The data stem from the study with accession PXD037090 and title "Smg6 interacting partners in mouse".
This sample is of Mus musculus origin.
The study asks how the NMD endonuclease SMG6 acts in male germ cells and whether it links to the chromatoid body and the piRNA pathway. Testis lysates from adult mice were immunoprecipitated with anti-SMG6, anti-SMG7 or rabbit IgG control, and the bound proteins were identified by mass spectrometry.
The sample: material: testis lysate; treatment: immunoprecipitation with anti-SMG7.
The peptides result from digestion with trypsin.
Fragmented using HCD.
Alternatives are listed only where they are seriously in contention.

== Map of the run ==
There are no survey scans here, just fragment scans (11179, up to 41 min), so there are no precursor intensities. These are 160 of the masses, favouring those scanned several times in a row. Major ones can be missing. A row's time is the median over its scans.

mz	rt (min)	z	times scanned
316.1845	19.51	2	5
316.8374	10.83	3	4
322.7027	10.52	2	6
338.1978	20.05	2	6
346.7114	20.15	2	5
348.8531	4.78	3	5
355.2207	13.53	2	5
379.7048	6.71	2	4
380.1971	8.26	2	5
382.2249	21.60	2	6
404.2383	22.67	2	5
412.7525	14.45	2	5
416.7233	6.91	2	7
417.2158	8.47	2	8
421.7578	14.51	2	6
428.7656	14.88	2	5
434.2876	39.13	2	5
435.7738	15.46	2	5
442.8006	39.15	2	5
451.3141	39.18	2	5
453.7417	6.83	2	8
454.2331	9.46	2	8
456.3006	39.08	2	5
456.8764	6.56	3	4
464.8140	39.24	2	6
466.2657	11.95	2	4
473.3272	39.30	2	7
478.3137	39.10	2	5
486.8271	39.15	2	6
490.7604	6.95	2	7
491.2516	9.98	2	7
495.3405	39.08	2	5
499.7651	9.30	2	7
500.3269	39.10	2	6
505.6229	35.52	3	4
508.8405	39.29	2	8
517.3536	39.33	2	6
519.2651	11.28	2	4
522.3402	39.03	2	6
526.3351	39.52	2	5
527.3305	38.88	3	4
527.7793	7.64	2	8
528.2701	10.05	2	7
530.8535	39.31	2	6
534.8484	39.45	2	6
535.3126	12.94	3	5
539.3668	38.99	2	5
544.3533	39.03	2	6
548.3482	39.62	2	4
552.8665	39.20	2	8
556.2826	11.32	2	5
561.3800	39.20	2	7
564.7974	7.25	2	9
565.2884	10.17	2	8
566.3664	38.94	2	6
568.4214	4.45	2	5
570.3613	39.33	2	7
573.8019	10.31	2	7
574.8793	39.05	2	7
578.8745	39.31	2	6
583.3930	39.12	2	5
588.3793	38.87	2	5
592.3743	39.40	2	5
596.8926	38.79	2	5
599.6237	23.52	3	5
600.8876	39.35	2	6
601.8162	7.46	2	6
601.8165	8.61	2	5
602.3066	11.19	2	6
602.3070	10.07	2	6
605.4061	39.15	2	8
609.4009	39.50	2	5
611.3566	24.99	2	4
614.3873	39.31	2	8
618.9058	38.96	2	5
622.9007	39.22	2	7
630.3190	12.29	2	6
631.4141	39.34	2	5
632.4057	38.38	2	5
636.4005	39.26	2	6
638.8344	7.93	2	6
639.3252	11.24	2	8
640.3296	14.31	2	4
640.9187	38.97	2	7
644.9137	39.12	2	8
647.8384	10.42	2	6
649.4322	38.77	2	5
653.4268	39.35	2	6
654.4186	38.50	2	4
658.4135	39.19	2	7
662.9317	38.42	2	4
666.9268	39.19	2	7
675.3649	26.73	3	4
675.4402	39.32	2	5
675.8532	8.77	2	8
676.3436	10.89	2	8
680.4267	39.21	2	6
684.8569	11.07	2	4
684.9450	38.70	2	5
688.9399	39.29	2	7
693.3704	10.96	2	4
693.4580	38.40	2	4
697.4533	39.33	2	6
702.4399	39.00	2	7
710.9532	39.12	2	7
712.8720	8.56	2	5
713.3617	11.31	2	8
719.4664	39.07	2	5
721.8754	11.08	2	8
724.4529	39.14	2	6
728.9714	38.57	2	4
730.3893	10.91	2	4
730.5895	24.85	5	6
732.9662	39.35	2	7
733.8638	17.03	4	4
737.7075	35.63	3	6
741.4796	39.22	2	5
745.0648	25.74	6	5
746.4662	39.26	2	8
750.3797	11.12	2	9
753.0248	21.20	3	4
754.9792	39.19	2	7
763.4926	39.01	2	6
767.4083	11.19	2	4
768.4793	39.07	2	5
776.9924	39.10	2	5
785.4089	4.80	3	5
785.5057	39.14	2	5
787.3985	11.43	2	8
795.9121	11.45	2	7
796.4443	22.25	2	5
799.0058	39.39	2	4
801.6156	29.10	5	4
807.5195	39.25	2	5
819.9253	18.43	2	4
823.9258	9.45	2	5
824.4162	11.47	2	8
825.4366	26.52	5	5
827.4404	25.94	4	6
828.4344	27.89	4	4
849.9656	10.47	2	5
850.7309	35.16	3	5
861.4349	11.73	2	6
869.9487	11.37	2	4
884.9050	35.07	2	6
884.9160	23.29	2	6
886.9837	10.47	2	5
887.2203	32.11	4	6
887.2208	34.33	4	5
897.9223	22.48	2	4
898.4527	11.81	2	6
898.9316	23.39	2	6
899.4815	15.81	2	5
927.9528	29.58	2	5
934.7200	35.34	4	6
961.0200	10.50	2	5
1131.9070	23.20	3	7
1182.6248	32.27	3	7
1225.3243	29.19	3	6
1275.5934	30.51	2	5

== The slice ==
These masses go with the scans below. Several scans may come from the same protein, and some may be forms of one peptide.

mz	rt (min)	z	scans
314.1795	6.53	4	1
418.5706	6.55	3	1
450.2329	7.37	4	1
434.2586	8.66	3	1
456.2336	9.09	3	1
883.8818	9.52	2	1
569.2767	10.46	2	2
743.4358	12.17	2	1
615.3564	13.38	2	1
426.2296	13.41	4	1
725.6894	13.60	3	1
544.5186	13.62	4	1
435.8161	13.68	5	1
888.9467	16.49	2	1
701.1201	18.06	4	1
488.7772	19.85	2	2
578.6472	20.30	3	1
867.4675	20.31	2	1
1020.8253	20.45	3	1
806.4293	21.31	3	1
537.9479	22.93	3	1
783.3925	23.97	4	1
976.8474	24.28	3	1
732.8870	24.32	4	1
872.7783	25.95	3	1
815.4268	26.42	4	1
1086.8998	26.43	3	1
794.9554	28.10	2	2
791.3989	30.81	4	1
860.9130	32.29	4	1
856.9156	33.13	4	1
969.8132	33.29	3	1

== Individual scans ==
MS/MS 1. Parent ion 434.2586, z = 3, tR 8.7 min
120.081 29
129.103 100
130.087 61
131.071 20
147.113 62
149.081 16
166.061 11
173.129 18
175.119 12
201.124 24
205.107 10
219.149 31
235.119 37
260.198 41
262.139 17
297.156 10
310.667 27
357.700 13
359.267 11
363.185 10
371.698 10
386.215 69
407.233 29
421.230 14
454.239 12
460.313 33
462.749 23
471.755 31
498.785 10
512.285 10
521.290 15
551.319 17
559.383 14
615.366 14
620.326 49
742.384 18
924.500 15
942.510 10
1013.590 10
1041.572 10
Assignments: y1 +K = 147.113 | y2 +L = 260.198 | y3 +V = 359.267 | y4 +T = 460.313 | y5 +V = 559.383 | y9(2+) = 551.319 | y10(2+) +K = 615.366 | b6 = 742.384 | b6(2+) = 371.698 | b7(2+) +V = 421.230 | b8 +T = 942.510 | b8(2+) = 471.755 | b9 +V = 1041.572 | b9(2+) = 521.290 | y1-18 = 129.103 | y1-17 = 130.087 | b6-17(2+) = 363.185 | b8-18 = 924.500 | b8-18(2+) = 462.749 | b9-18(2+) = 512.285 | int(VT-28) = 173.129 | int(VT) = 201.124
Interpretation: AKREQEVTVLK
How sure: firm
Close rivals: -

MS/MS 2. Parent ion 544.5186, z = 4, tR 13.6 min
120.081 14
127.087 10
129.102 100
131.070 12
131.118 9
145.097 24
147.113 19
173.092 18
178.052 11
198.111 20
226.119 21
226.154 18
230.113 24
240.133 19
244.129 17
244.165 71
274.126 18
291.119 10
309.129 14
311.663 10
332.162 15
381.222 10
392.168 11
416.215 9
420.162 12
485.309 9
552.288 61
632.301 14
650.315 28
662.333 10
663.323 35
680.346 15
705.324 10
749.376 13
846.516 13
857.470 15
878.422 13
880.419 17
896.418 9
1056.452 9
Assignments: y1 +K = 147.113 | y2 +P = 244.165 | y3 +H = 381.222 | y5 +GN = 552.288 | y6 +Q = 680.346 | y8 +SE = 896.418 | y9 +C[Carbamidomethyl] = 1056.452 | y15(2+) = 880.419 | b2 +AT = 173.092 | b4 +DK = 416.215 | b6 +SF = 650.315 | b7 +V = 749.376 | b8 +E = 878.422 | y1-18 = 129.102 | y2-18 = 226.154 | y6-17 = 663.323 | y6-17(2+) = 332.162 | y12-17(2+) = 705.324 | b6-18 = 632.301 | a2 = 145.097 | int(DK) = 244.129 | int(GNH) = 309.129 | imm F = 120.081
Interpretation: ATDKSFVEKLC[Carbamidomethyl]SEQGNHPK
How sure: firm
Close rivals: -

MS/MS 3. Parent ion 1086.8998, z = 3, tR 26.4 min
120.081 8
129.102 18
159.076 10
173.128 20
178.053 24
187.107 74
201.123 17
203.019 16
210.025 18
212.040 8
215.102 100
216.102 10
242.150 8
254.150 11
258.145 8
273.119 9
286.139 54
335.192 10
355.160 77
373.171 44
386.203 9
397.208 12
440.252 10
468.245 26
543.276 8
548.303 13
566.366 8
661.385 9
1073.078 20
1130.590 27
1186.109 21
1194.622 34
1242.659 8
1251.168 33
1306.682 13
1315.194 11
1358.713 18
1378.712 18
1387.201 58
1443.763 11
Assignments: y3 +STK = 335.192 | y5 +NV = 548.303 | y6 +L = 661.385 | y18(2+) = 1073.078 | y19(2+) +D = 1130.590 | y20(2+) +Q = 1194.622 | y21(2+) +L = 1251.168 | y22(2+) +Q = 1315.194 | y23(2+) +S = 1358.713 | y25(2+) +LG = 1443.763 | b2 +DV = 215.102 | b3 +A = 286.139 | b4 +S = 373.171 | b6 +LG = 543.276 | y1-18 = 129.102 | y20-17(2+) = 1186.109 | y21-17(2+) = 1242.659 | y22-17(2+) = 1306.682 | y24-17(2+) = 1378.712 | b4-18 = 355.160 | b5-18 = 468.245 | a2 = 187.107 | a3 = 258.145 | int(AS) = 159.076 | int(SL-28) = 173.128 | int(SL) = 201.123 | int(QL) = 242.150 | int(GSQ) = 273.119 | int(LGSQ) = 386.203
Interpretation: DVASLGSQLQDTQELLQEETRQKLNVSTK
How sure: good
Close rivals: -

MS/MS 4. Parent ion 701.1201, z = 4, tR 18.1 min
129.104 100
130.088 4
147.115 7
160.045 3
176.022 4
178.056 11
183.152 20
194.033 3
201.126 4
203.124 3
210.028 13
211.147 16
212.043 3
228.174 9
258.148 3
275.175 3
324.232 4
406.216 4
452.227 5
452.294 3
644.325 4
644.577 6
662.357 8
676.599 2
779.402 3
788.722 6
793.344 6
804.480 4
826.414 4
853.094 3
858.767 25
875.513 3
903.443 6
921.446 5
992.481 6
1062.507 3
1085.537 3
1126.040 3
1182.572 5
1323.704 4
Assignments: y1 +K = 147.115 | y2 +Q = 275.175 | y3 +M = 406.216 | y6 +EEE = 793.344 | y7 +K = 921.446 | y8 +A = 992.481 | y18(2+) = 1126.040 | y19(2+) +L = 1182.572 | y19(3+) = 788.722 | y20(3+) +L = 826.414 | y21(3+) +P = 858.767 | y21(4+) = 644.325 | b2 +VK = 228.174 | y1-18 = 129.104 | y1-17 = 130.088 | y2-17 = 258.148 | y7-18 = 903.443 | b2-17 = 211.147 | int(PLL) = 324.232 | int(PLLQ) = 452.294 | y21(4+)+i = 644.577
Interpretation: VKPLLQVTRQEEEMQAKEEEMQK
How sure: good
Close rivals: -

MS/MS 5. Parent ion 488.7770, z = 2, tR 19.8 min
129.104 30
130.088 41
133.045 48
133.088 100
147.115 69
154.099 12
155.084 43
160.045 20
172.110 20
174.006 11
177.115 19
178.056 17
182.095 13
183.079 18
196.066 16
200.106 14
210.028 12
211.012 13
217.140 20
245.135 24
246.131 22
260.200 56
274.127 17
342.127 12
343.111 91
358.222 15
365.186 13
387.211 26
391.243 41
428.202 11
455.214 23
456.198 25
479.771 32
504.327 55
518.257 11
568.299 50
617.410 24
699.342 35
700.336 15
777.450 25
Assignments: y1 +K = 147.115 | y2 +I = 260.200 | y3 +M = 391.243 | y4 +L = 504.327 | y5 +I = 617.410 | y6 +C[Carbamidomethyl] = 777.450 | b2 +QA = 200.106 | y1-18 = 129.104 | y1-17 = 130.088 | b2-18 = 182.095 | b2-17 = 183.079 | b3-18 = 342.127 | b3-17 = 343.111 | b4-18 = 455.214 | b4-17 = 456.198 | b5-18 = 568.299 | b6-18 = 699.342 | a2 = 172.110 | precursor-18(2+) = 479.771 | int(LM-28) = 217.140 | int(LM) = 245.135 | int(C[Carbamidomethyl]I-28) = 246.131 | int(C[Carbamidomethyl]I) = 274.127 | int(ILM) = 358.222 | int(C[Carbamidomethyl]IL) = 387.211 | int(C[Carbamidomethyl]ILM) = 518.257 | imm C(cam) = 133.045
Interpretation: QAC[Carbamidomethyl]ILMIK
How sure: good
Close rivals: -

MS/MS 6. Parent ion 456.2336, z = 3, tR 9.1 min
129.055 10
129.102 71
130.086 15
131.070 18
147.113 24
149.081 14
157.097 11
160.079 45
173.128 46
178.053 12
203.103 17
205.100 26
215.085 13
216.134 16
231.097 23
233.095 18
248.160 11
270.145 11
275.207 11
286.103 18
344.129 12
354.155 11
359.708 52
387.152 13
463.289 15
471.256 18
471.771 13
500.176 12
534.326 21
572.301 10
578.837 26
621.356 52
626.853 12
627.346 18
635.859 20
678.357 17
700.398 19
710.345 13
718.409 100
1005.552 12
Assignments: y1 +K = 147.113 | y2 +T = 248.160 | y4 +SK = 463.289 | y5 +A = 534.326 | y6 +S = 621.356 | y7 +P = 718.409 | y7(2+) = 359.708 | y10 +SSL = 1005.552 | b2 +MT = 233.095 | y1-18 = 129.102 | y1-17 = 130.086 | y7-18 = 700.398 | b2-18 = 215.085 | b3-18 = 344.129 | a2 = 205.100 | int(TE-28) = 203.103 | int(SK) = 216.134 | int(TE) = 231.097 | int(PSASK) = 471.256 | int(PSASKT) = 572.301
Interpretation: MTESSLPSASKTK
How sure: firm
Close rivals: -

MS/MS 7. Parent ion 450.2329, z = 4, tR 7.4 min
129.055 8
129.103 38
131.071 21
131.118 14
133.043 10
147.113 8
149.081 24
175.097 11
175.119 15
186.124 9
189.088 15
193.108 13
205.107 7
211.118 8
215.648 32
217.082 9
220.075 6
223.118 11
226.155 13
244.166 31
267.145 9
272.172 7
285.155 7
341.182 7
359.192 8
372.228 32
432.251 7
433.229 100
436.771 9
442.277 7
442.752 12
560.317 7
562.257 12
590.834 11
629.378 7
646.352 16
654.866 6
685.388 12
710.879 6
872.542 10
Assignments: y1 +K = 147.113 | y2 +P = 244.166 | y7 = 872.542 | y7(2+) = 436.771 | y10(2+) +GNH = 590.834 | y11(2+) +Q = 654.866 | y1-18 = 129.103 | y2-18 = 226.155 | y11-17(2+) = 646.352 | y12-17(2+) = 710.879 | imm C(cam) = 133.043
Interpretation: LC[Carbamidomethyl]SEQGNHPKFQKPK
How sure: good
Close rivals: -

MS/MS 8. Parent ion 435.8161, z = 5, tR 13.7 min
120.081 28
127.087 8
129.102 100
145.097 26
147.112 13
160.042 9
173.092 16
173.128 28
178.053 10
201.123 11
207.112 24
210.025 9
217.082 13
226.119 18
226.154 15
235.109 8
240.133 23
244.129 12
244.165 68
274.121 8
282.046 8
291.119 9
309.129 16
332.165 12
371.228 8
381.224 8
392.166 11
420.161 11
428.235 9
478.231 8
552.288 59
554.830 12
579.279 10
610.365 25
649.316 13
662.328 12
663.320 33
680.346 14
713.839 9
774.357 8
Same neutral mass as scan 2, at another charge and at about the same time. Recurring here: scan 2's b2, y1, y2, y3, y5 and y6.
Assignments: y1 +K = 147.112 | y2 +P = 244.165 | y3 +H = 381.224 | y5 +GN = 552.288 | y6 +Q = 680.346 | y11(2+) = 649.316 | y12(2+) +E = 713.839 | b2 +AT = 173.092 | y1-18 = 129.102 | y2-18 = 226.154 | y6-17 = 663.320 | y6-17(2+) = 332.165 | a2 = 145.097 | int(SF-28) = 207.112 | int(TD) = 217.082 | int(SF) = 235.109 | int(DK) = 244.129 | int(LC[Carbamidomethyl]) = 274.121 | int(GNH) = 309.129 | int(EKL) = 371.228 | int(DKSF) = 478.231 | imm F = 120.081
Interpretation: ATDKSFVEKLC[Carbamidomethyl]SEQGNHPK
How sure: good
Close rivals: -

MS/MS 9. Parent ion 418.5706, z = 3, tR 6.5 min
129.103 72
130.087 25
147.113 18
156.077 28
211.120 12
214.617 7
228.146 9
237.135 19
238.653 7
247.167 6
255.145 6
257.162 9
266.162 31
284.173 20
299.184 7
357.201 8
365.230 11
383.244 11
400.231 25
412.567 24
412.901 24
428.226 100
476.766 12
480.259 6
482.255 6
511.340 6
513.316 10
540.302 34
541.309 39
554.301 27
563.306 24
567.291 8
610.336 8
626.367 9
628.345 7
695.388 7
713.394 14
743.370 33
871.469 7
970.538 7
Assignments: y1 +K = 147.113 | y2 +H = 284.173 | y3 +V = 383.244 | y4 +K = 511.340 | y5 +D = 626.367 | y6 +S = 713.394 | y6(2+) = 357.201 | b2 +AR = 228.146 | b3 +A = 299.184 | b4 +E = 428.226 | b4(2+) = 214.617 | b5 +L = 541.309 | b6 +S = 628.345 | b7 +D = 743.370 | b8 +K = 871.469 | b9 +V = 970.538 | b10(2+) +H = 554.301 | y1-18 = 129.103 | y1-17 = 130.087 | y2-18 = 266.162 | y3-18 = 365.230 | y6-18 = 695.388 | b2-17 = 211.120 | b6-18 = 610.336 | b9-18(2+) = 476.766 | a4 = 400.231 | a5 = 513.316 | precursor-18(3+) = 412.567 | precursor-17(3+) = 412.901 | int(VH) = 237.135 | int(DKVH) = 480.259
Interpretation: ARAELSDKVHK
How sure: firm
Close rivals: -

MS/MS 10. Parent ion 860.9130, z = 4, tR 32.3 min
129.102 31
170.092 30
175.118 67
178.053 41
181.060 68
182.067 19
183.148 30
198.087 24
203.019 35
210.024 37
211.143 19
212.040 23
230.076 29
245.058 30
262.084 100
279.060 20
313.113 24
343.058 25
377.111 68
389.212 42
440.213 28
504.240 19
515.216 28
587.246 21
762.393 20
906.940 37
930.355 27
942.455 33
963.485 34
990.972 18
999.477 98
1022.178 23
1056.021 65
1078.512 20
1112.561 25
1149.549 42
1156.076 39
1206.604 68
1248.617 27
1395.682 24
Assignments: y1 +R = 175.118 | y3 +VD = 389.212 | y4 +D = 504.240 | y7 +LW[Dioxidation]K = 963.485 | y8 +D = 1078.512 | y9 +A = 1149.549 | y10 +V = 1248.617 | y11 +F = 1395.682 | y12(2+) +K = 762.393 | y15(2+) +SSD = 906.940 | y16(2+) +A = 942.455 | y17(2+) +N = 999.477 | y18(2+) +L = 1056.021 | y19(2+) +L = 1112.561 | y20(2+) +S = 1156.076 | y21(2+) +T = 1206.604 | y27(3+) = 1022.178 | b2 +NM[Oxidation] = 262.084 | b3 +D = 377.111 | b5 +PL = 587.246 | b8 +NDN = 930.355 | y17-17(2+) = 990.972 | b2-64 = 198.087 | b2-17 = 245.058 | b3-64 = 313.113 | int(PL-28) = 183.148 | int(PL) = 211.143 | int(ND) = 230.076 | int(DPLN) = 440.213
Interpretation: NM[Oxidation]DPLNDNVTSLLNASSDKFVADLW[Dioxidation]KDVDR
How sure: good
Close rivals: -

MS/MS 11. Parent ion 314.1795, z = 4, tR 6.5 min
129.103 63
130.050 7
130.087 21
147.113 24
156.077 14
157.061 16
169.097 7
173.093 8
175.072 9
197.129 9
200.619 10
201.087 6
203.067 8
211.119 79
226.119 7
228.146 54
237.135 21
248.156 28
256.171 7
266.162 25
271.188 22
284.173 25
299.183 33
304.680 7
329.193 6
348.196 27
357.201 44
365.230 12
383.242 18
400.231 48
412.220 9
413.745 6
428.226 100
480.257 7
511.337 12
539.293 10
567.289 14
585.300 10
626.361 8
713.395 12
The same neutral mass as scan 9, in a different charge state and at about the same time. Shared peaks include scan 9's b4, y1, y2, y3, y4, y5, y6 and y6(2+).
Assignments: y1 +K = 147.113 | y2 +H = 284.173 | y3 +V = 383.242 | y4 +K = 511.337 | y4(2+) = 256.171 | y5 +D = 626.361 | y6 +S = 713.395 | y6(2+) = 357.201 | y7(2+) +L = 413.745 | b2 +AR = 228.146 | b3 +A = 299.183 | b4 +E = 428.226 | y1-18 = 129.103 | y1-17 = 130.087 | y2-18 = 266.162 | y3-18 = 365.230 | y5-18(2+) = 304.680 | y6-18(2+) = 348.196 | b2-17 = 211.119 | a3 = 271.188 | a4 = 400.231 | int(AE-28) = 173.093 | int(SD-28) = 175.072 | int(AE) = 201.087 | int(SD) = 203.067 | int(VH) = 237.135 | int(DKVH) = 480.257
Interpretation: ARAELSDKVHK
How sure: firm
Close rivals: -

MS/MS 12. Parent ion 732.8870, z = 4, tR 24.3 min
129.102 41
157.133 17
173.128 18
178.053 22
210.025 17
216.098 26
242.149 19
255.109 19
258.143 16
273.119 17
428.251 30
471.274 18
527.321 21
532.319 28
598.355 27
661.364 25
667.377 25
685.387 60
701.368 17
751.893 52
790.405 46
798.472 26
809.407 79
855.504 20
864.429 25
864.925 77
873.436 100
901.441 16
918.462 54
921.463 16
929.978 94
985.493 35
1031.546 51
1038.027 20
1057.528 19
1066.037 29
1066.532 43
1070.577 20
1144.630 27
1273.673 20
Assignments: y4 = 532.319 | y5 +E = 661.364 | y6 +E = 790.405 | y7 +Q = 918.462 | y8 +L = 1031.546 | y9 +L = 1144.630 | y10 +E = 1273.673 | y11(2+) +Q = 701.368 | y12(2+) +T = 751.893 | y13(2+) +D = 809.407 | y14(2+) +Q = 873.436 | y15(2+) +L = 929.978 | y18(2+) +GSQ = 1066.037 | b4 = 428.251 | b5 +V = 527.321 | b6 +A = 598.355 | b7 +S = 685.387 | b8 +L = 798.472 | b11 +GSQ = 1070.577 | y1-18 = 129.102 | y2-17 = 258.143 | y7-17 = 901.441 | y14-18(2+) = 864.429 | y14-17(2+) = 864.925 | y15-17(2+) = 921.463 | y16-17(2+) = 985.493 | y18-17(2+) = 1057.528 | b7-18 = 667.377 | a2 = 157.133 | int(SQ) = 216.098 | int(QL) = 242.149 | int(GSQ-18) = 255.109 | int(GSQ) = 273.119 | y18(2+)+i = 1066.532
Interpretation: LAKDVASLGSQLQDTQELLQEETRQK
How sure: firm
Close rivals: -

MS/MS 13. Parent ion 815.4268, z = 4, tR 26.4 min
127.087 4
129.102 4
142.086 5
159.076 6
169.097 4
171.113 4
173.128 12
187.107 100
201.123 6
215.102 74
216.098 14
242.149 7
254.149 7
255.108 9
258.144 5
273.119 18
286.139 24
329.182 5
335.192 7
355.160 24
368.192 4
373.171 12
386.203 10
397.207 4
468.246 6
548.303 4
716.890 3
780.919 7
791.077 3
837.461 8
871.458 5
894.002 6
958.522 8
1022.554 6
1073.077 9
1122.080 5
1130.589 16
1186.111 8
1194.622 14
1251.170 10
Same neutral mass as scan 3, in a different charge state and at about the same time. Shared peaks include that scan's b3, b4, y3, y5, y18(2+), y19(2+), y20(2+) and y21(2+).
Assignments: y3 +STK = 335.192 | y5 +NV = 548.303 | y12(2+) = 716.890 | y13(2+) +Q = 780.919 | y14(2+) +L = 837.461 | y15(2+) +L = 894.002 | y16(2+) +E = 958.522 | y17(2+) +Q = 1022.554 | y18(2+) +T = 1073.077 | y19(2+) +D = 1130.589 | y20(2+) +Q = 1194.622 | y21(2+) +L = 1251.170 | b2 +DV = 215.102 | b3 +A = 286.139 | b4 +S = 373.171 | b9 = 871.458 | y1-18 = 129.102 | y19-17(2+) = 1122.080 | y20-17(2+) = 1186.111 | b4-18 = 355.160 | b5-18 = 468.246 | a2 = 187.107 | a3 = 258.144 | int(AS) = 159.076 | int(VA) = 171.113 | int(SL-28) = 173.128 | int(SL) = 201.123 | int(SQ) = 216.098 | int(QL) = 242.149 | int(GSQ-18) = 255.108 | int(GSQ) = 273.119 | int(SQL) = 329.182 | int(LGSQ) = 386.203
Interpretation: DVASLGSQLQDTQELLQEETRQKLNVSTK
How sure: firm
Close rivals: -

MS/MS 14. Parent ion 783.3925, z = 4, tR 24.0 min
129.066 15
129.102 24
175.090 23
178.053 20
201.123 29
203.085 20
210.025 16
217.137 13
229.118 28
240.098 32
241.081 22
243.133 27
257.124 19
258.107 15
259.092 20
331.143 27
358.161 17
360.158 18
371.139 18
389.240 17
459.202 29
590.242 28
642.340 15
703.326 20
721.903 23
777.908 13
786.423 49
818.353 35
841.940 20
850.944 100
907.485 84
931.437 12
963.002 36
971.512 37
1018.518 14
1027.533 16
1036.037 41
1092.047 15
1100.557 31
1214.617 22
Assignments: y3 +LEK = 389.240 | y12(2+) = 721.903 | y13(2+) +E = 786.423 | y14(2+) +E = 850.944 | y15(2+) +L = 907.485 | y16(2+) +Q = 971.512 | y17(2+) +E = 1036.037 | y18(2+) +E = 1100.557 | y20(2+) +DL = 1214.617 | b2 +MA = 203.085 | b3 +Q = 331.143 | b4 +Q = 459.202 | b5 +M = 590.242 | b6 +L = 703.326 | b7 +D = 818.353 | b8 +L = 931.437 | y1-18 = 129.102 | y13-17(2+) = 777.908 | y14-18(2+) = 841.940 | y16-17(2+) = 963.002 | y17-17(2+) = 1027.533 | y18-17(2+) = 1092.047 | a2 = 175.090 | int(LD-28) = 201.123 | int(LD) = 229.118 | int(EQ-18) = 240.098 | int(EE-18) = 241.081 | int(LE) = 243.133 | int(QQ) = 257.124 | int(EQ) = 258.107 | int(EE) = 259.092 | int(DLE) = 358.161 | int(MLD) = 360.158
Interpretation: MAQQMLDLEEQLEEEEAARQKLQLEK
How sure: firm
Close rivals: -

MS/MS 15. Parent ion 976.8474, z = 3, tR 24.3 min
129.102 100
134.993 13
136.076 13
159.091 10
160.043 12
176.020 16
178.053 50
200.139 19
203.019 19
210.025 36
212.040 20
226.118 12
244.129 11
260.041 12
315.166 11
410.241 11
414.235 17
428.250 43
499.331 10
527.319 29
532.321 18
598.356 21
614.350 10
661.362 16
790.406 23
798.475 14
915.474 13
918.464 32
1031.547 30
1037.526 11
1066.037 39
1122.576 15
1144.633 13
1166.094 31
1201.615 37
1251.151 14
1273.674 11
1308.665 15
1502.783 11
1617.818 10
Same neutral mass as scan 12, at another charge and at about the same time. The peaks in common include that scan's y4, y5, y6, y7, y8, y9, y10 and y18(2+).
Assignments: y4 = 532.321 | y5 +E = 661.362 | y6 +E = 790.406 | y7 +Q = 918.464 | y8 +L = 1031.547 | y9 +L = 1144.633 | y10 +E = 1273.674 | y12 +TQ = 1502.783 | y13 +D = 1617.818 | y17(2+) = 1037.526 | y18(2+) +G = 1066.037 | y19(2+) +L = 1122.576 | y20(2+) +S = 1166.094 | y21(2+) +A = 1201.615 | y22(2+) +V = 1251.151 | y23(2+) +D = 1308.665 | y24(3+) +K = 915.474 | b4 = 428.250 | b5 +V = 527.319 | b6 +A = 598.356 | b8 +SL = 798.475 | y1-18 = 129.102 | b4-18 = 410.241 | int(AK) = 200.139 | int(KD) = 244.129 | int(AKD) = 315.166 | int(AKDV) = 414.235
Interpretation: LAKDVASLGSQLQDTQELLQEETRQK
How sure: firm
Close rivals: -

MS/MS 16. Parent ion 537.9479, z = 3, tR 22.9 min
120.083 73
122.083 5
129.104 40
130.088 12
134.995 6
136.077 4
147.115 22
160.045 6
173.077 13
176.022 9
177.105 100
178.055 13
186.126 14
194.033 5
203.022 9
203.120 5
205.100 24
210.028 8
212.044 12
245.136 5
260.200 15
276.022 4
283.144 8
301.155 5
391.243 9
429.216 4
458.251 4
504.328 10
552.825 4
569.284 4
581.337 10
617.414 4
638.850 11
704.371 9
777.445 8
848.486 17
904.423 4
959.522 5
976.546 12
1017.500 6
Relative to scan 5, this peptide measures about 635.28 Da heavier. The peaks in common include scan 5's y1, y2, y3, y4, y5 and y6.
Assignments: y1 +K = 147.115 | y2 +I = 260.200 | y3 +M = 391.243 | y4 +L = 504.328 | y5 +I = 617.414 | y6 +C[Carbamidomethyl] = 777.445 | y7 +A = 848.486 | y8 +Q = 976.546 | y9(2+) +K = 552.825 | y10(2+) +G = 581.337 | y11(2+) +D = 638.850 | y12(2+) +M = 704.371 | b2 +GF = 205.100 | y1-18 = 129.104 | y1-17 = 130.088 | y8-17 = 959.522 | a2 = 177.105 | int(GK) = 186.126 | int(LM) = 245.136 | int(DGK) = 301.155 | int(DGKQ) = 429.216 | int(AC[Carbamidomethyl]IL) = 458.251 | imm F = 120.083
Interpretation: GFMDGKQAC[Carbamidomethyl]ILMIK
How sure: good
Close rivals: -

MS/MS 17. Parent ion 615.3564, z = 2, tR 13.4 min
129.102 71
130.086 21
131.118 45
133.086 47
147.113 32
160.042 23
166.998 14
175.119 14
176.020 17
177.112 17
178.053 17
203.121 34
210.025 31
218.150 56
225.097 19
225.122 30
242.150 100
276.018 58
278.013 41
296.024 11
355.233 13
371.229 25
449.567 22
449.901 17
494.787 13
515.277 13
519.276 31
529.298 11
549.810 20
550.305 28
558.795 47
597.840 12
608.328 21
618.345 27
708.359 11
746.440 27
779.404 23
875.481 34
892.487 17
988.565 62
Assignments: y1 +K = 147.113 | y2 +A = 218.150 | y5 +TAE = 519.276 | y6 +V = 618.345 | y7 +K = 746.440 | y8 +E = 875.481 | y9 +L = 988.565 | y9(2+) = 494.787 | b2 +LQ = 242.150 | b3 +L = 355.233 | y1-18 = 129.102 | y1-17 = 130.086 | y10-18(2+) = 549.810 | y10-17(2+) = 550.305 | b2-17 = 225.122 | int(LEK) = 371.229
Interpretation: LQLEKVTAEAK
How sure: firm
Close rivals: -

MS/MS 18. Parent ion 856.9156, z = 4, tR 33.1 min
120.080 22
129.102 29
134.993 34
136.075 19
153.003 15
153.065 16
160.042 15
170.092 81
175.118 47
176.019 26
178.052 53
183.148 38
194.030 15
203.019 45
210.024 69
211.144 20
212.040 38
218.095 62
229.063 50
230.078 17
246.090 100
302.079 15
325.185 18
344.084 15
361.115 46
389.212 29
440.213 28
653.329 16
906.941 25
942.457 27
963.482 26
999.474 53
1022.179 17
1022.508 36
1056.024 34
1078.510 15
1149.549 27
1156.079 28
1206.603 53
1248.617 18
Assignments: y1 +R = 175.118 | y3 +VD = 389.212 | y7 = 963.482 | y8 +D = 1078.510 | y9 +A = 1149.549 | y10 +V = 1248.617 | y15(2+) = 906.941 | y16(2+) +A = 942.457 | y17(2+) +N = 999.474 | y18(2+) +L = 1056.024 | y20(2+) +SL = 1156.079 | y21(2+) +T = 1206.603 | y27(3+) = 1022.179 | b2 +NM = 246.090 | b3 +D = 361.115 | b2-17 = 229.063 | b3-17 = 344.084 | a2 = 218.095 | int(PL-28) = 183.148 | int(PL) = 211.144 | int(ND) = 230.078 | int(PLN) = 325.185 | int(DPLN) = 440.213 | imm F = 120.080 | y27(3+)+i = 1022.508
Interpretation: NMDPLNDNVTSLLNASSDKFVADLW[Dioxidation]KDVDR
How sure: speculative
Close rivals: -

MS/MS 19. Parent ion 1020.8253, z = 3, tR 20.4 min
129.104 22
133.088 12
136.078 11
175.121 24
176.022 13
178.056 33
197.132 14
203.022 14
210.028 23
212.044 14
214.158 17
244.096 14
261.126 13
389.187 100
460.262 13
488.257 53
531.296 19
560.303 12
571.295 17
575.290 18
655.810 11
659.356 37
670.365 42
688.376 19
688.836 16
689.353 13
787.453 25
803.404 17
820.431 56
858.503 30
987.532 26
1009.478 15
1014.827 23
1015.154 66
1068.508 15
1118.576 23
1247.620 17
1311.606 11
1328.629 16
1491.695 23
Assignments: y1 +R = 175.121 | y4 +NLE = 531.296 | y5 +Q = 659.356 | y6 +K = 787.453 | y8 +EA = 987.532 | y9 +M = 1118.576 | y10 +E = 1247.620 | y11(2+) +E = 688.836 | y12 +D = 1491.695 | b11 = 1328.629 | b9-17 = 1068.508 | b11-17 = 1311.606 | b11-18(2+) = 655.810 | a2 = 214.158 | precursor-18(3+) = 1014.827 | precursor-17(3+) = 1015.154
Interpretation: QLEDERNSLQDQLDEEMEAKQNLER
How sure: good
Close rivals: -

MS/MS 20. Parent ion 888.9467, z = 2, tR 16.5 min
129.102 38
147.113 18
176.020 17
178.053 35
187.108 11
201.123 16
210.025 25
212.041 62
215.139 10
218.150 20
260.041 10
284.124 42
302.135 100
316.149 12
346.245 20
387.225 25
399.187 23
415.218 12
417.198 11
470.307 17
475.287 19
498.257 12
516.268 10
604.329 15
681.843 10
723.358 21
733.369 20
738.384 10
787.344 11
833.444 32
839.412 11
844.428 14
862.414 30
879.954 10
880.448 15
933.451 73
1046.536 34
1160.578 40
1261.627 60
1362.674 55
Assignments: y1 +K = 147.113 | y2 +A = 218.150 | y3 +K = 346.245 | y4 +E = 475.287 | y5 +E = 604.329 | y6 +E = 733.369 | y7 +E = 862.414 | y8 +A = 933.451 | y9 +L = 1046.536 | y10 +N = 1160.578 | y11 +T = 1261.627 | y12 +T = 1362.674 | y12(2+) = 681.843 | y13(2+) +L = 738.384 | y15(2+) +SD = 839.412 | b2 +VS = 187.108 | b3 +D = 302.135 | b4 +L = 415.218 | b5 +T = 516.268 | y1-18 = 129.102 | y2-17 = 201.123 | b3-18 = 284.124 | b5-18 = 498.257 | a4 = 387.225 | int(LT) = 215.139 | int(SDL) = 316.149 | int(SDLT) = 417.198
Interpretation: VSDLTTNLAEEEEKAK
How sure: firm
Close rivals: -

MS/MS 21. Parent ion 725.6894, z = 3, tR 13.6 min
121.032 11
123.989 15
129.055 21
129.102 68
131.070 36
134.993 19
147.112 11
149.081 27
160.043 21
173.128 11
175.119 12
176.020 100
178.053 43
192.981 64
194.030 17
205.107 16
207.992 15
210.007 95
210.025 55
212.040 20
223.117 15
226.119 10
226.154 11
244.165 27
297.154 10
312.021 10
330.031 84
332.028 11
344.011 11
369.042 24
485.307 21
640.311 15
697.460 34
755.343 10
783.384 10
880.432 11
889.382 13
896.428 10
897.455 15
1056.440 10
The same neutral mass as scan 2, at another charge and at about the same time. Shared peaks include scan 2's y1, y2, y8, y9 and y15(2+).
Assignments: y1 +K = 147.112 | y2 +P = 244.165 | y8 = 896.428 | y9 +C[Carbamidomethyl] = 1056.440 | y15(2+) = 880.432 | b11(2+) = 640.311 | y1-18 = 129.102 | y2-18 = 226.154
Interpretation: ATDKSFVEKLC[Carbamidomethyl]SEQGNHPK
How sure: good
Close rivals: -

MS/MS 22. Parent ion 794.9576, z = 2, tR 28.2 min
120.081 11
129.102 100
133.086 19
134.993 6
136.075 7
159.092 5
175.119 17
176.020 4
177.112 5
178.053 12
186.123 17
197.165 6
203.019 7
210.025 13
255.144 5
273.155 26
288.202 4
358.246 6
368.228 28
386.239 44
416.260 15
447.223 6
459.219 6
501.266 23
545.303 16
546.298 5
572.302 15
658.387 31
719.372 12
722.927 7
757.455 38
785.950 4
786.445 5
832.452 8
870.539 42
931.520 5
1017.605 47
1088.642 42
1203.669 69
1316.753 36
Assignments: y1 +R = 175.119 | y2 +L = 288.202 | y3 +Q = 416.260 | y4 +E = 545.303 | y5 +L = 658.387 | y6 +V = 757.455 | y7 +L = 870.539 | y8 +F = 1017.605 | y9 +A = 1088.642 | y10 +D = 1203.669 | y11 +L = 1316.753 | y12(2+) +K = 722.927 | b3 +SGK = 273.155 | b4 +L = 386.239 | b5 +D = 501.266 | b6 +A = 572.302 | b7 +F = 719.372 | b8 +L = 832.452 | b9 +V = 931.520 | b3-18 = 255.144 | b4-18 = 368.228 | a4 = 358.246 | precursor-18(2+) = 785.950 | precursor-17(2+) = 786.445 | int(GK) = 186.123 | int(LDAF) = 447.223 | imm F = 120.081
Interpretation: SGKLDAFLVLEQLR
How sure: firm
Close rivals: -

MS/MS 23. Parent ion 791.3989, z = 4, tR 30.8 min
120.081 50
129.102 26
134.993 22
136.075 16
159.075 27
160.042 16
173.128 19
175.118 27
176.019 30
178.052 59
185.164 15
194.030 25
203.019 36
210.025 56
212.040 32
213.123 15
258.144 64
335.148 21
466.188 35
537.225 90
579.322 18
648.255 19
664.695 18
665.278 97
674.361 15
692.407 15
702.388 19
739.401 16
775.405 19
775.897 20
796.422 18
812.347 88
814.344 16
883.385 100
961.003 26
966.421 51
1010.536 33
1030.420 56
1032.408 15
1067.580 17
Assignments: y1 +R = 175.118 | y2 +C[Carbamidomethyl] = 335.148 | y3 +M = 466.188 | y4 +A = 537.225 | y5 +Q = 665.278 | y6 +F = 812.347 | y7 +A = 883.385 | y8 +M[Oxidation] = 1030.420 | b2 +TG = 159.075 | b3 +V = 258.144 | b6 +LAH = 579.322 | b7 +L = 692.407 | b14(2+) = 796.422 | b17(2+) +ITD = 961.003 | b18(2+) +V = 1010.536 | y5-17 = 648.255 | y8-64 = 966.421 | imm F = 120.081
Interpretation: TGVLAHLEEERDLKITDVIM[Oxidation]AFQAMC[Carbamidomethyl]R
How sure: firm
Close rivals: -

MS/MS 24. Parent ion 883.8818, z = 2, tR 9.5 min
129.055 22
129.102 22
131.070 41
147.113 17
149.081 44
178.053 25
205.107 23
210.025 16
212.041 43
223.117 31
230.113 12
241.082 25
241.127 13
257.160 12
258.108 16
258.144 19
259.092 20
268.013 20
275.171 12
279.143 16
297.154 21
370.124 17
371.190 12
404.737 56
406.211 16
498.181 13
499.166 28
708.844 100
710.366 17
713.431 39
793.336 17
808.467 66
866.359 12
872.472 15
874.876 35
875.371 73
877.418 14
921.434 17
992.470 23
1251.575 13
Against scan 4, this peptide measures about 1034.70 Da lighter. Shared peaks include scan 4's y1, y2, y3, y6, y7 and y8.
Assignments: y1 +K = 147.113 | y2 +Q = 275.171 | y3 +M = 406.211 | y6 +EEE = 793.336 | y7 +K = 921.434 | y8 +A = 992.470 | y10 +MQ = 1251.575 | b2 +QE = 258.108 | y1-18 = 129.102 | y2-18 = 257.160 | y2-17 = 258.144 | b2-17 = 241.082 | b3-17 = 370.124 | b4-18 = 498.181 | b4-17 = 499.166 | a2 = 230.113 | precursor-18(2+) = 874.876 | precursor-17(2+) = 875.371
Interpretation: QEEEMQAKEEEMQK
How sure: firm
Close rivals: -

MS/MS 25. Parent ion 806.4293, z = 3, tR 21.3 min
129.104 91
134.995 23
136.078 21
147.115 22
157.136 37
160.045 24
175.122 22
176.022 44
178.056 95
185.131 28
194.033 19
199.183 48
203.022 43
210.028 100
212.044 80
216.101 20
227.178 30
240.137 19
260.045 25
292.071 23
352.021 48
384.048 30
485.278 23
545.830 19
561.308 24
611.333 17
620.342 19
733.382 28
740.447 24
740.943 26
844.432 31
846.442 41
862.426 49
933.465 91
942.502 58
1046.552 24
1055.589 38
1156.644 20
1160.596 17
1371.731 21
Against scan 20, the neutral mass is about 640.39 Da heavier. Recurring here: that scan's y1, y6, y7, y8, y9 and y10. Shifted by that mass: scan 20's b3 to 942.502 (b8 here), b4 to 1055.589 (b9 here), b5 to 1156.644 (b10 here).
Assignments: y1 +K = 147.115 | y6 = 733.382 | y7 +E = 862.426 | y8 +A = 933.465 | y9 +L = 1046.552 | y10 +N = 1160.596 | b2 +LL = 227.178 | b6 = 740.447 | b8 +SD = 942.502 | b9 +L = 1055.589 | b10 +T = 1156.644 | b12 +TN = 1371.731 | y1-18 = 129.104 | b11-18(2+) = 620.342 | a2 = 199.183
Interpretation: LLEERVSDLTTNLAEEEEKAK
How sure: good
Close rivals: -

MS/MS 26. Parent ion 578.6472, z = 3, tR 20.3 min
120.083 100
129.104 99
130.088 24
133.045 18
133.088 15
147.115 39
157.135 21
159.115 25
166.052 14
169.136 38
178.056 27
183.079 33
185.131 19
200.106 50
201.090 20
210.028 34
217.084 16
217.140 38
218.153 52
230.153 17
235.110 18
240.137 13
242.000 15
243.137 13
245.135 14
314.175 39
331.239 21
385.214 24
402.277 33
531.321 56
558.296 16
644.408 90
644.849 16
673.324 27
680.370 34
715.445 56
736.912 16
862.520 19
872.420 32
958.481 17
Assignments: y1 +K = 147.115 | y2 +A = 218.153 | y3 +L = 331.239 | y4 +A = 402.277 | y5 +E = 531.321 | y6 +I = 644.408 | y7 +A = 715.445 | y8 +F = 862.520 | b2 +AQ = 200.106 | b5 +TKE = 558.296 | b8 +QAD = 872.420 | y1-18 = 129.104 | y1-17 = 130.088 | b2-17 = 183.079 | int(AI-28) = 157.135 | int(AI) = 185.131 | int(EA) = 201.090 | int(TK) = 230.153 | int(IE) = 243.137 | int(AIE) = 314.175 | int(AIEA) = 385.214 | imm F = 120.083
Interpretation: AQTKEQADFAIEALAK
How sure: tentative
Close rivals: AQTKEQADFALEALAK (tentative)
The sequence fits with Ile and with Leu.

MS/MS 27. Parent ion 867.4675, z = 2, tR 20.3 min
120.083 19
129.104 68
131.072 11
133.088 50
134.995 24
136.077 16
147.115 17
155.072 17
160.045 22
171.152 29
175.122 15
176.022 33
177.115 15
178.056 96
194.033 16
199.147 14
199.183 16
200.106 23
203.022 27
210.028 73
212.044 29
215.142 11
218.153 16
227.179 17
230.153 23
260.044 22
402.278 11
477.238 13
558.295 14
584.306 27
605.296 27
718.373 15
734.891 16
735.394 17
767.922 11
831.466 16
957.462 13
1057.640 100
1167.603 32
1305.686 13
Assignments: y1 +K = 147.115 | y2 +A = 218.153 | y4 +AL = 402.278 | y12 = 1305.686 | y14(2+) +TK = 767.922 | b2 +AQ = 200.106 | b5 +TKE = 558.295 | y1-18 = 129.104 | imm F = 120.083
Interpretation: AQTKEQADFAIEALAK
How sure: tentative
Close rivals: AQTKEQADFALEALAK (tentative)
The sequence fits with Ile and with Leu.

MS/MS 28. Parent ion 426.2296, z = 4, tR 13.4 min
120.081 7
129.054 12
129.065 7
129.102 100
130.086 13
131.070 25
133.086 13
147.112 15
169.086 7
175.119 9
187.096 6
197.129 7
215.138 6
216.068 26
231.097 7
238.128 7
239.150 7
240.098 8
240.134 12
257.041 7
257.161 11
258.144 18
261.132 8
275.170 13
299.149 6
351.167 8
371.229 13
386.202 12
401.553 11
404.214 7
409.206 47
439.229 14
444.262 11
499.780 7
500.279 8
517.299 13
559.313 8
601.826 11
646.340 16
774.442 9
Assignments: y1 +K = 147.112 | y2 +Q = 275.170 | y3 +E = 404.214 | y4 +L = 517.299 | y5 +E = 646.340 | y6 +K = 774.442 | y7(2+) +L = 444.262 | y9(2+) +TE = 559.313 | y1-18 = 129.102 | y1-17 = 130.086 | y2-18 = 257.161 | y2-17 = 258.144 | y3-18 = 386.202 | y4-17 = 500.279 | y8-18(2+) = 499.780 | b2-17 = 240.098 | b4-17 = 439.229 | int(ELK) = 371.229
Interpretation: QQKAETELKELEQK
How sure: firm
Close rivals: -

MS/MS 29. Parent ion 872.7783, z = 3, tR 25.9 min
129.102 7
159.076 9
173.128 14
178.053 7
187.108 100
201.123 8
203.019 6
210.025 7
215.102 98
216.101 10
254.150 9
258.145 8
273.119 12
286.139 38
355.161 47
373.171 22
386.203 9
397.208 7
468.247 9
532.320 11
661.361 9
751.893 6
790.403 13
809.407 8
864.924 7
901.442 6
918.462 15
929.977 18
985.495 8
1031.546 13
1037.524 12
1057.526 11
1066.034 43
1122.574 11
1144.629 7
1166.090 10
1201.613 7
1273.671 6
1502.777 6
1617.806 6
Relative to scan 12, this peptide measures about 312.21 Da lighter. The peaks in common include scan 12's y7, y8, y9, y10, y12(2+), y13(2+), y15(2+) and y18(2+). Shifted by that mass: scan 12's b7 to 373.171 (b4 here).
Assignments: y4 = 532.320 | y5 +E = 661.361 | y6 +E = 790.403 | y7 +Q = 918.462 | y8 +L = 1031.546 | y9 +L = 1144.629 | y10 +E = 1273.671 | y12 +TQ = 1502.777 | y12(2+) = 751.893 | y13 +D = 1617.806 | y13(2+) = 809.407 | y15(2+) +LQ = 929.977 | y17(2+) +SQ = 1037.524 | y18(2+) +G = 1066.034 | y19(2+) +L = 1122.574 | y20(2+) +S = 1166.090 | y21(2+) +A = 1201.613 | b2 +DV = 215.102 | b3 +A = 286.139 | b4 +S = 373.171 | y1-18 = 129.102 | y7-17 = 901.442 | y14-17(2+) = 864.924 | y16-17(2+) = 985.495 | y18-17(2+) = 1057.526 | b4-18 = 355.161 | b5-18 = 468.247 | a2 = 187.108 | a3 = 258.145 | int(AS) = 159.076 | int(SL-28) = 173.128 | int(SL) = 201.123 | int(GSQ) = 273.119 | int(LGSQ) = 386.203
Interpretation: DVASLGSQLQDTQELLQEETRQK
How sure: firm
Close rivals: -

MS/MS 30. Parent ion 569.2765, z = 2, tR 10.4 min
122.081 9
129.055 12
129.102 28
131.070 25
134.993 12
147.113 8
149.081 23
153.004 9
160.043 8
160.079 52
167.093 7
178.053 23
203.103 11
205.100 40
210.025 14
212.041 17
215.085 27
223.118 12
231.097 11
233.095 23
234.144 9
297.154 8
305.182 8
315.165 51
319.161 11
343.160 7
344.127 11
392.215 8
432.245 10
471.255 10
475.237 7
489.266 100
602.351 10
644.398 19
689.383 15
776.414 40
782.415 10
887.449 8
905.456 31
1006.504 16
Compared with scan 6, this peptide measures about 229.14 Da lighter. Shared peaks include scan 6's b2 and y1. Moved by the same mass: scan 6's y4 to 234.144 (y2 here), y5 to 305.182 (y3 here), y6 to 392.215 (y4 here), y7 to 489.266 (y5 here), y10 to 776.414 (y8 here).
Assignments: y1 +K = 147.113 | y2 +S = 234.144 | y3 +A = 305.182 | y4 +S = 392.215 | y5 +P = 489.266 | y6 +L = 602.351 | y7 +S = 689.383 | y8 +S = 776.414 | y9 +E = 905.456 | y10 +T = 1006.504 | b2 +MT = 233.095 | y1-18 = 129.102 | y5-18 = 471.255 | y9-18 = 887.449 | b2-18 = 215.085 | b3-18 = 344.127 | a2 = 205.100 | int(TE-28) = 203.103 | int(TE) = 231.097 | int(PSAS) = 343.160
Interpretation: MTESSLPSASK
How sure: firm
Close rivals: -

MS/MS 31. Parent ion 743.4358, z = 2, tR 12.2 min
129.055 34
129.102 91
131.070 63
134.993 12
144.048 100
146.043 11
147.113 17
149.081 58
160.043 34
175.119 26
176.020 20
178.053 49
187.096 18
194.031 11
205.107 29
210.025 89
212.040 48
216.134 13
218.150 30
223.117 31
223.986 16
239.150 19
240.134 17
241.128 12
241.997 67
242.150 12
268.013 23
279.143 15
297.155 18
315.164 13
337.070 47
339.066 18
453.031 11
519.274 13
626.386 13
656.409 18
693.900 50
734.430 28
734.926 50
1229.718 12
Relative to scan 17, the neutral mass is about 256.16 Da heavier. Recurring here: scan 17's y1, y2 and y5.
Assignments: y1 +K = 147.113 | y2 +A = 218.150 | y5 +TAE = 519.274 | y11 = 1229.718 | y1-18 = 129.102 | b2-18 = 239.150 | b2-17 = 240.134 | precursor-18(2+) = 734.430 | precursor-17(2+) = 734.926
Interpretation: QKLQLEKVTAEAK
How sure: good
Close rivals: -

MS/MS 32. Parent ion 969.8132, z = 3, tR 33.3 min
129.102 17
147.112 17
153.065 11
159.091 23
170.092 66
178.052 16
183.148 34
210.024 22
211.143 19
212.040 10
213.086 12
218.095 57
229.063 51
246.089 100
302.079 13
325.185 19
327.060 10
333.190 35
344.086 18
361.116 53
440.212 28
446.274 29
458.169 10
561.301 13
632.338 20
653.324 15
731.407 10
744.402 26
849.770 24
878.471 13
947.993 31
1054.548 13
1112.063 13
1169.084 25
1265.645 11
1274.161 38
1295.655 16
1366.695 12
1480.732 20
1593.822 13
Assignments: y1 +K = 147.112 | y2 +W = 333.190 | y3 +L = 446.274 | y4 +D = 561.301 | y5 +A = 632.338 | y6 +V = 731.407 | y7 +F = 878.471 | y11 = 1295.655 | y12 +A = 1366.695 | y13 +N = 1480.732 | y14 +L = 1593.822 | y17(2+) +TSL = 947.993 | y19(2+) +NV = 1054.548 | y20(2+) +D = 1112.063 | y21(2+) +N = 1169.084 | y23(2+) +PL = 1274.161 | y23(3+) = 849.770 | b2 +NM = 246.089 | b3 +D = 361.116 | b4 +P = 458.169 | y1-18 = 129.102 | y23-17(2+) = 1265.645 | b2-17 = 229.063 | b3-17 = 344.086 | a2 = 218.095 | int(PL-28) = 183.148 | int(PL) = 211.143 | int(DP) = 213.086 | int(PLN) = 325.185 | int(DPLN) = 440.212 | int(PLNDNV) = 653.324 | imm W = 159.091
Interpretation: NMDPLNDNVTSLLNASSDKFVADLWK
How sure: firm
Close rivals: -

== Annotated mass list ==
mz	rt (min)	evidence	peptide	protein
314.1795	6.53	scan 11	ARAELSDKVHK	Myh11
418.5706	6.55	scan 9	ARAELSDKVHK	Myh11
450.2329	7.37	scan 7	LC[Carbamidomethyl]SEQGNHPKFQKPK	Myh11
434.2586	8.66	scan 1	AKREQEVTVLK	Myh11
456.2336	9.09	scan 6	MTESSLPSASKTK	Myh11
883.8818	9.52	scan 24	QEEEMQAKEEEMQK	Myh11
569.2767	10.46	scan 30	MTESSLPSASK	Myh11
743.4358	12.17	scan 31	QKLQLEKVTAEAK	Myh11 (or a close relative)
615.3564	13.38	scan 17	LQLEKVTAEAK	Myh11 (or a close relative)
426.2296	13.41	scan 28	QQKAETELKELEQK	Myh11
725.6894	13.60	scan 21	ATDKSFVEKLC[Carbamidomethyl]SEQGNHPK	Myh11
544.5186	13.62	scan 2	ATDKSFVEKLC[Carbamidomethyl]SEQGNHPK	Myh11
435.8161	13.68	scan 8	ATDKSFVEKLC[Carbamidomethyl]SEQGNHPK	Myh11
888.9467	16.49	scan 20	VSDLTTNLAEEEEKAK	Myh11
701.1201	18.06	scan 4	VKPLLQVTRQEEEMQAKEEEMQK	Myh11
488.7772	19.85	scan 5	QAC[Carbamidomethyl]ILMIK	Myh11
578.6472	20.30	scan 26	AQTKEQADFAIEALAK (I or L uncertain)	Myh11 (or a close relative)
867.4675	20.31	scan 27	AQTKEQADFAIEALAK (I or L uncertain)	Myh11 (or a close relative)
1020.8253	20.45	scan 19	QLEDERNSLQDQLDEEMEAKQNLER	Myh11
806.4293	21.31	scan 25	LLEERVSDLTTNLAEEEEKAK	Myh11
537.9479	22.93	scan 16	GFMDGKQAC[Carbamidomethyl]ILMIK	Myh11
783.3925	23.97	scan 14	MAQQMLDLEEQLEEEEAARQKLQLEK	Myh11
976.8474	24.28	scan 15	LAKDVASLGSQLQDTQELLQEETRQK	Myh11
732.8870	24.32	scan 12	LAKDVASLGSQLQDTQELLQEETRQK	Myh11
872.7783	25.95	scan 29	DVASLGSQLQDTQELLQEETRQK	Myh11
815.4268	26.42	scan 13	DVASLGSQLQDTQELLQEETRQKLNVSTK	Myh11
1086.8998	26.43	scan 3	DVASLGSQLQDTQELLQEETRQKLNVSTK	Myh11
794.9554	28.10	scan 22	SGKLDAFLVLEQLR	Myh11
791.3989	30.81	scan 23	TGVLAHLEEERDLKITDVIM[Oxidation]AFQAMC[Carbamidomethyl]R	Myh11
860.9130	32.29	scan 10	NM[Oxidation]DPLNDNVTSLLNASSDKFVADLW[Dioxidation]KDVDR	Myh11
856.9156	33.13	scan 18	NMDPLNDNVTSLLNASSDKFVADLW[Dioxidation]KDVDR (only a guess)	Myh11, if the peptide is right
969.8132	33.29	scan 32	NMDPLNDNVTSLLNASSDKFVADLWK	Myh11

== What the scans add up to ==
- Scans 1, 2, 3, 4, 5, 6, 7, 8, 9, 10, 11, 12, 13, 14, 15, 16, 17, 19, 20, 21, 22, 23, 24, 25, 26, 27, 28, 29, 30, 31 and 32: 25 peptides of Myosin-11 (Myh11, O08638). These scans cover residues 411-426, 544-567, 595-624, 634-646, 687-700, 739-752, 772-798, 841-863, 868-881, 948-979, 1003-1023, 1170-1180, 1274-1284, 1306-1337 and 1340-1364 of its 1972 residues. 3 of the peptides could also come from a close relative. Scan 18 may belong here too.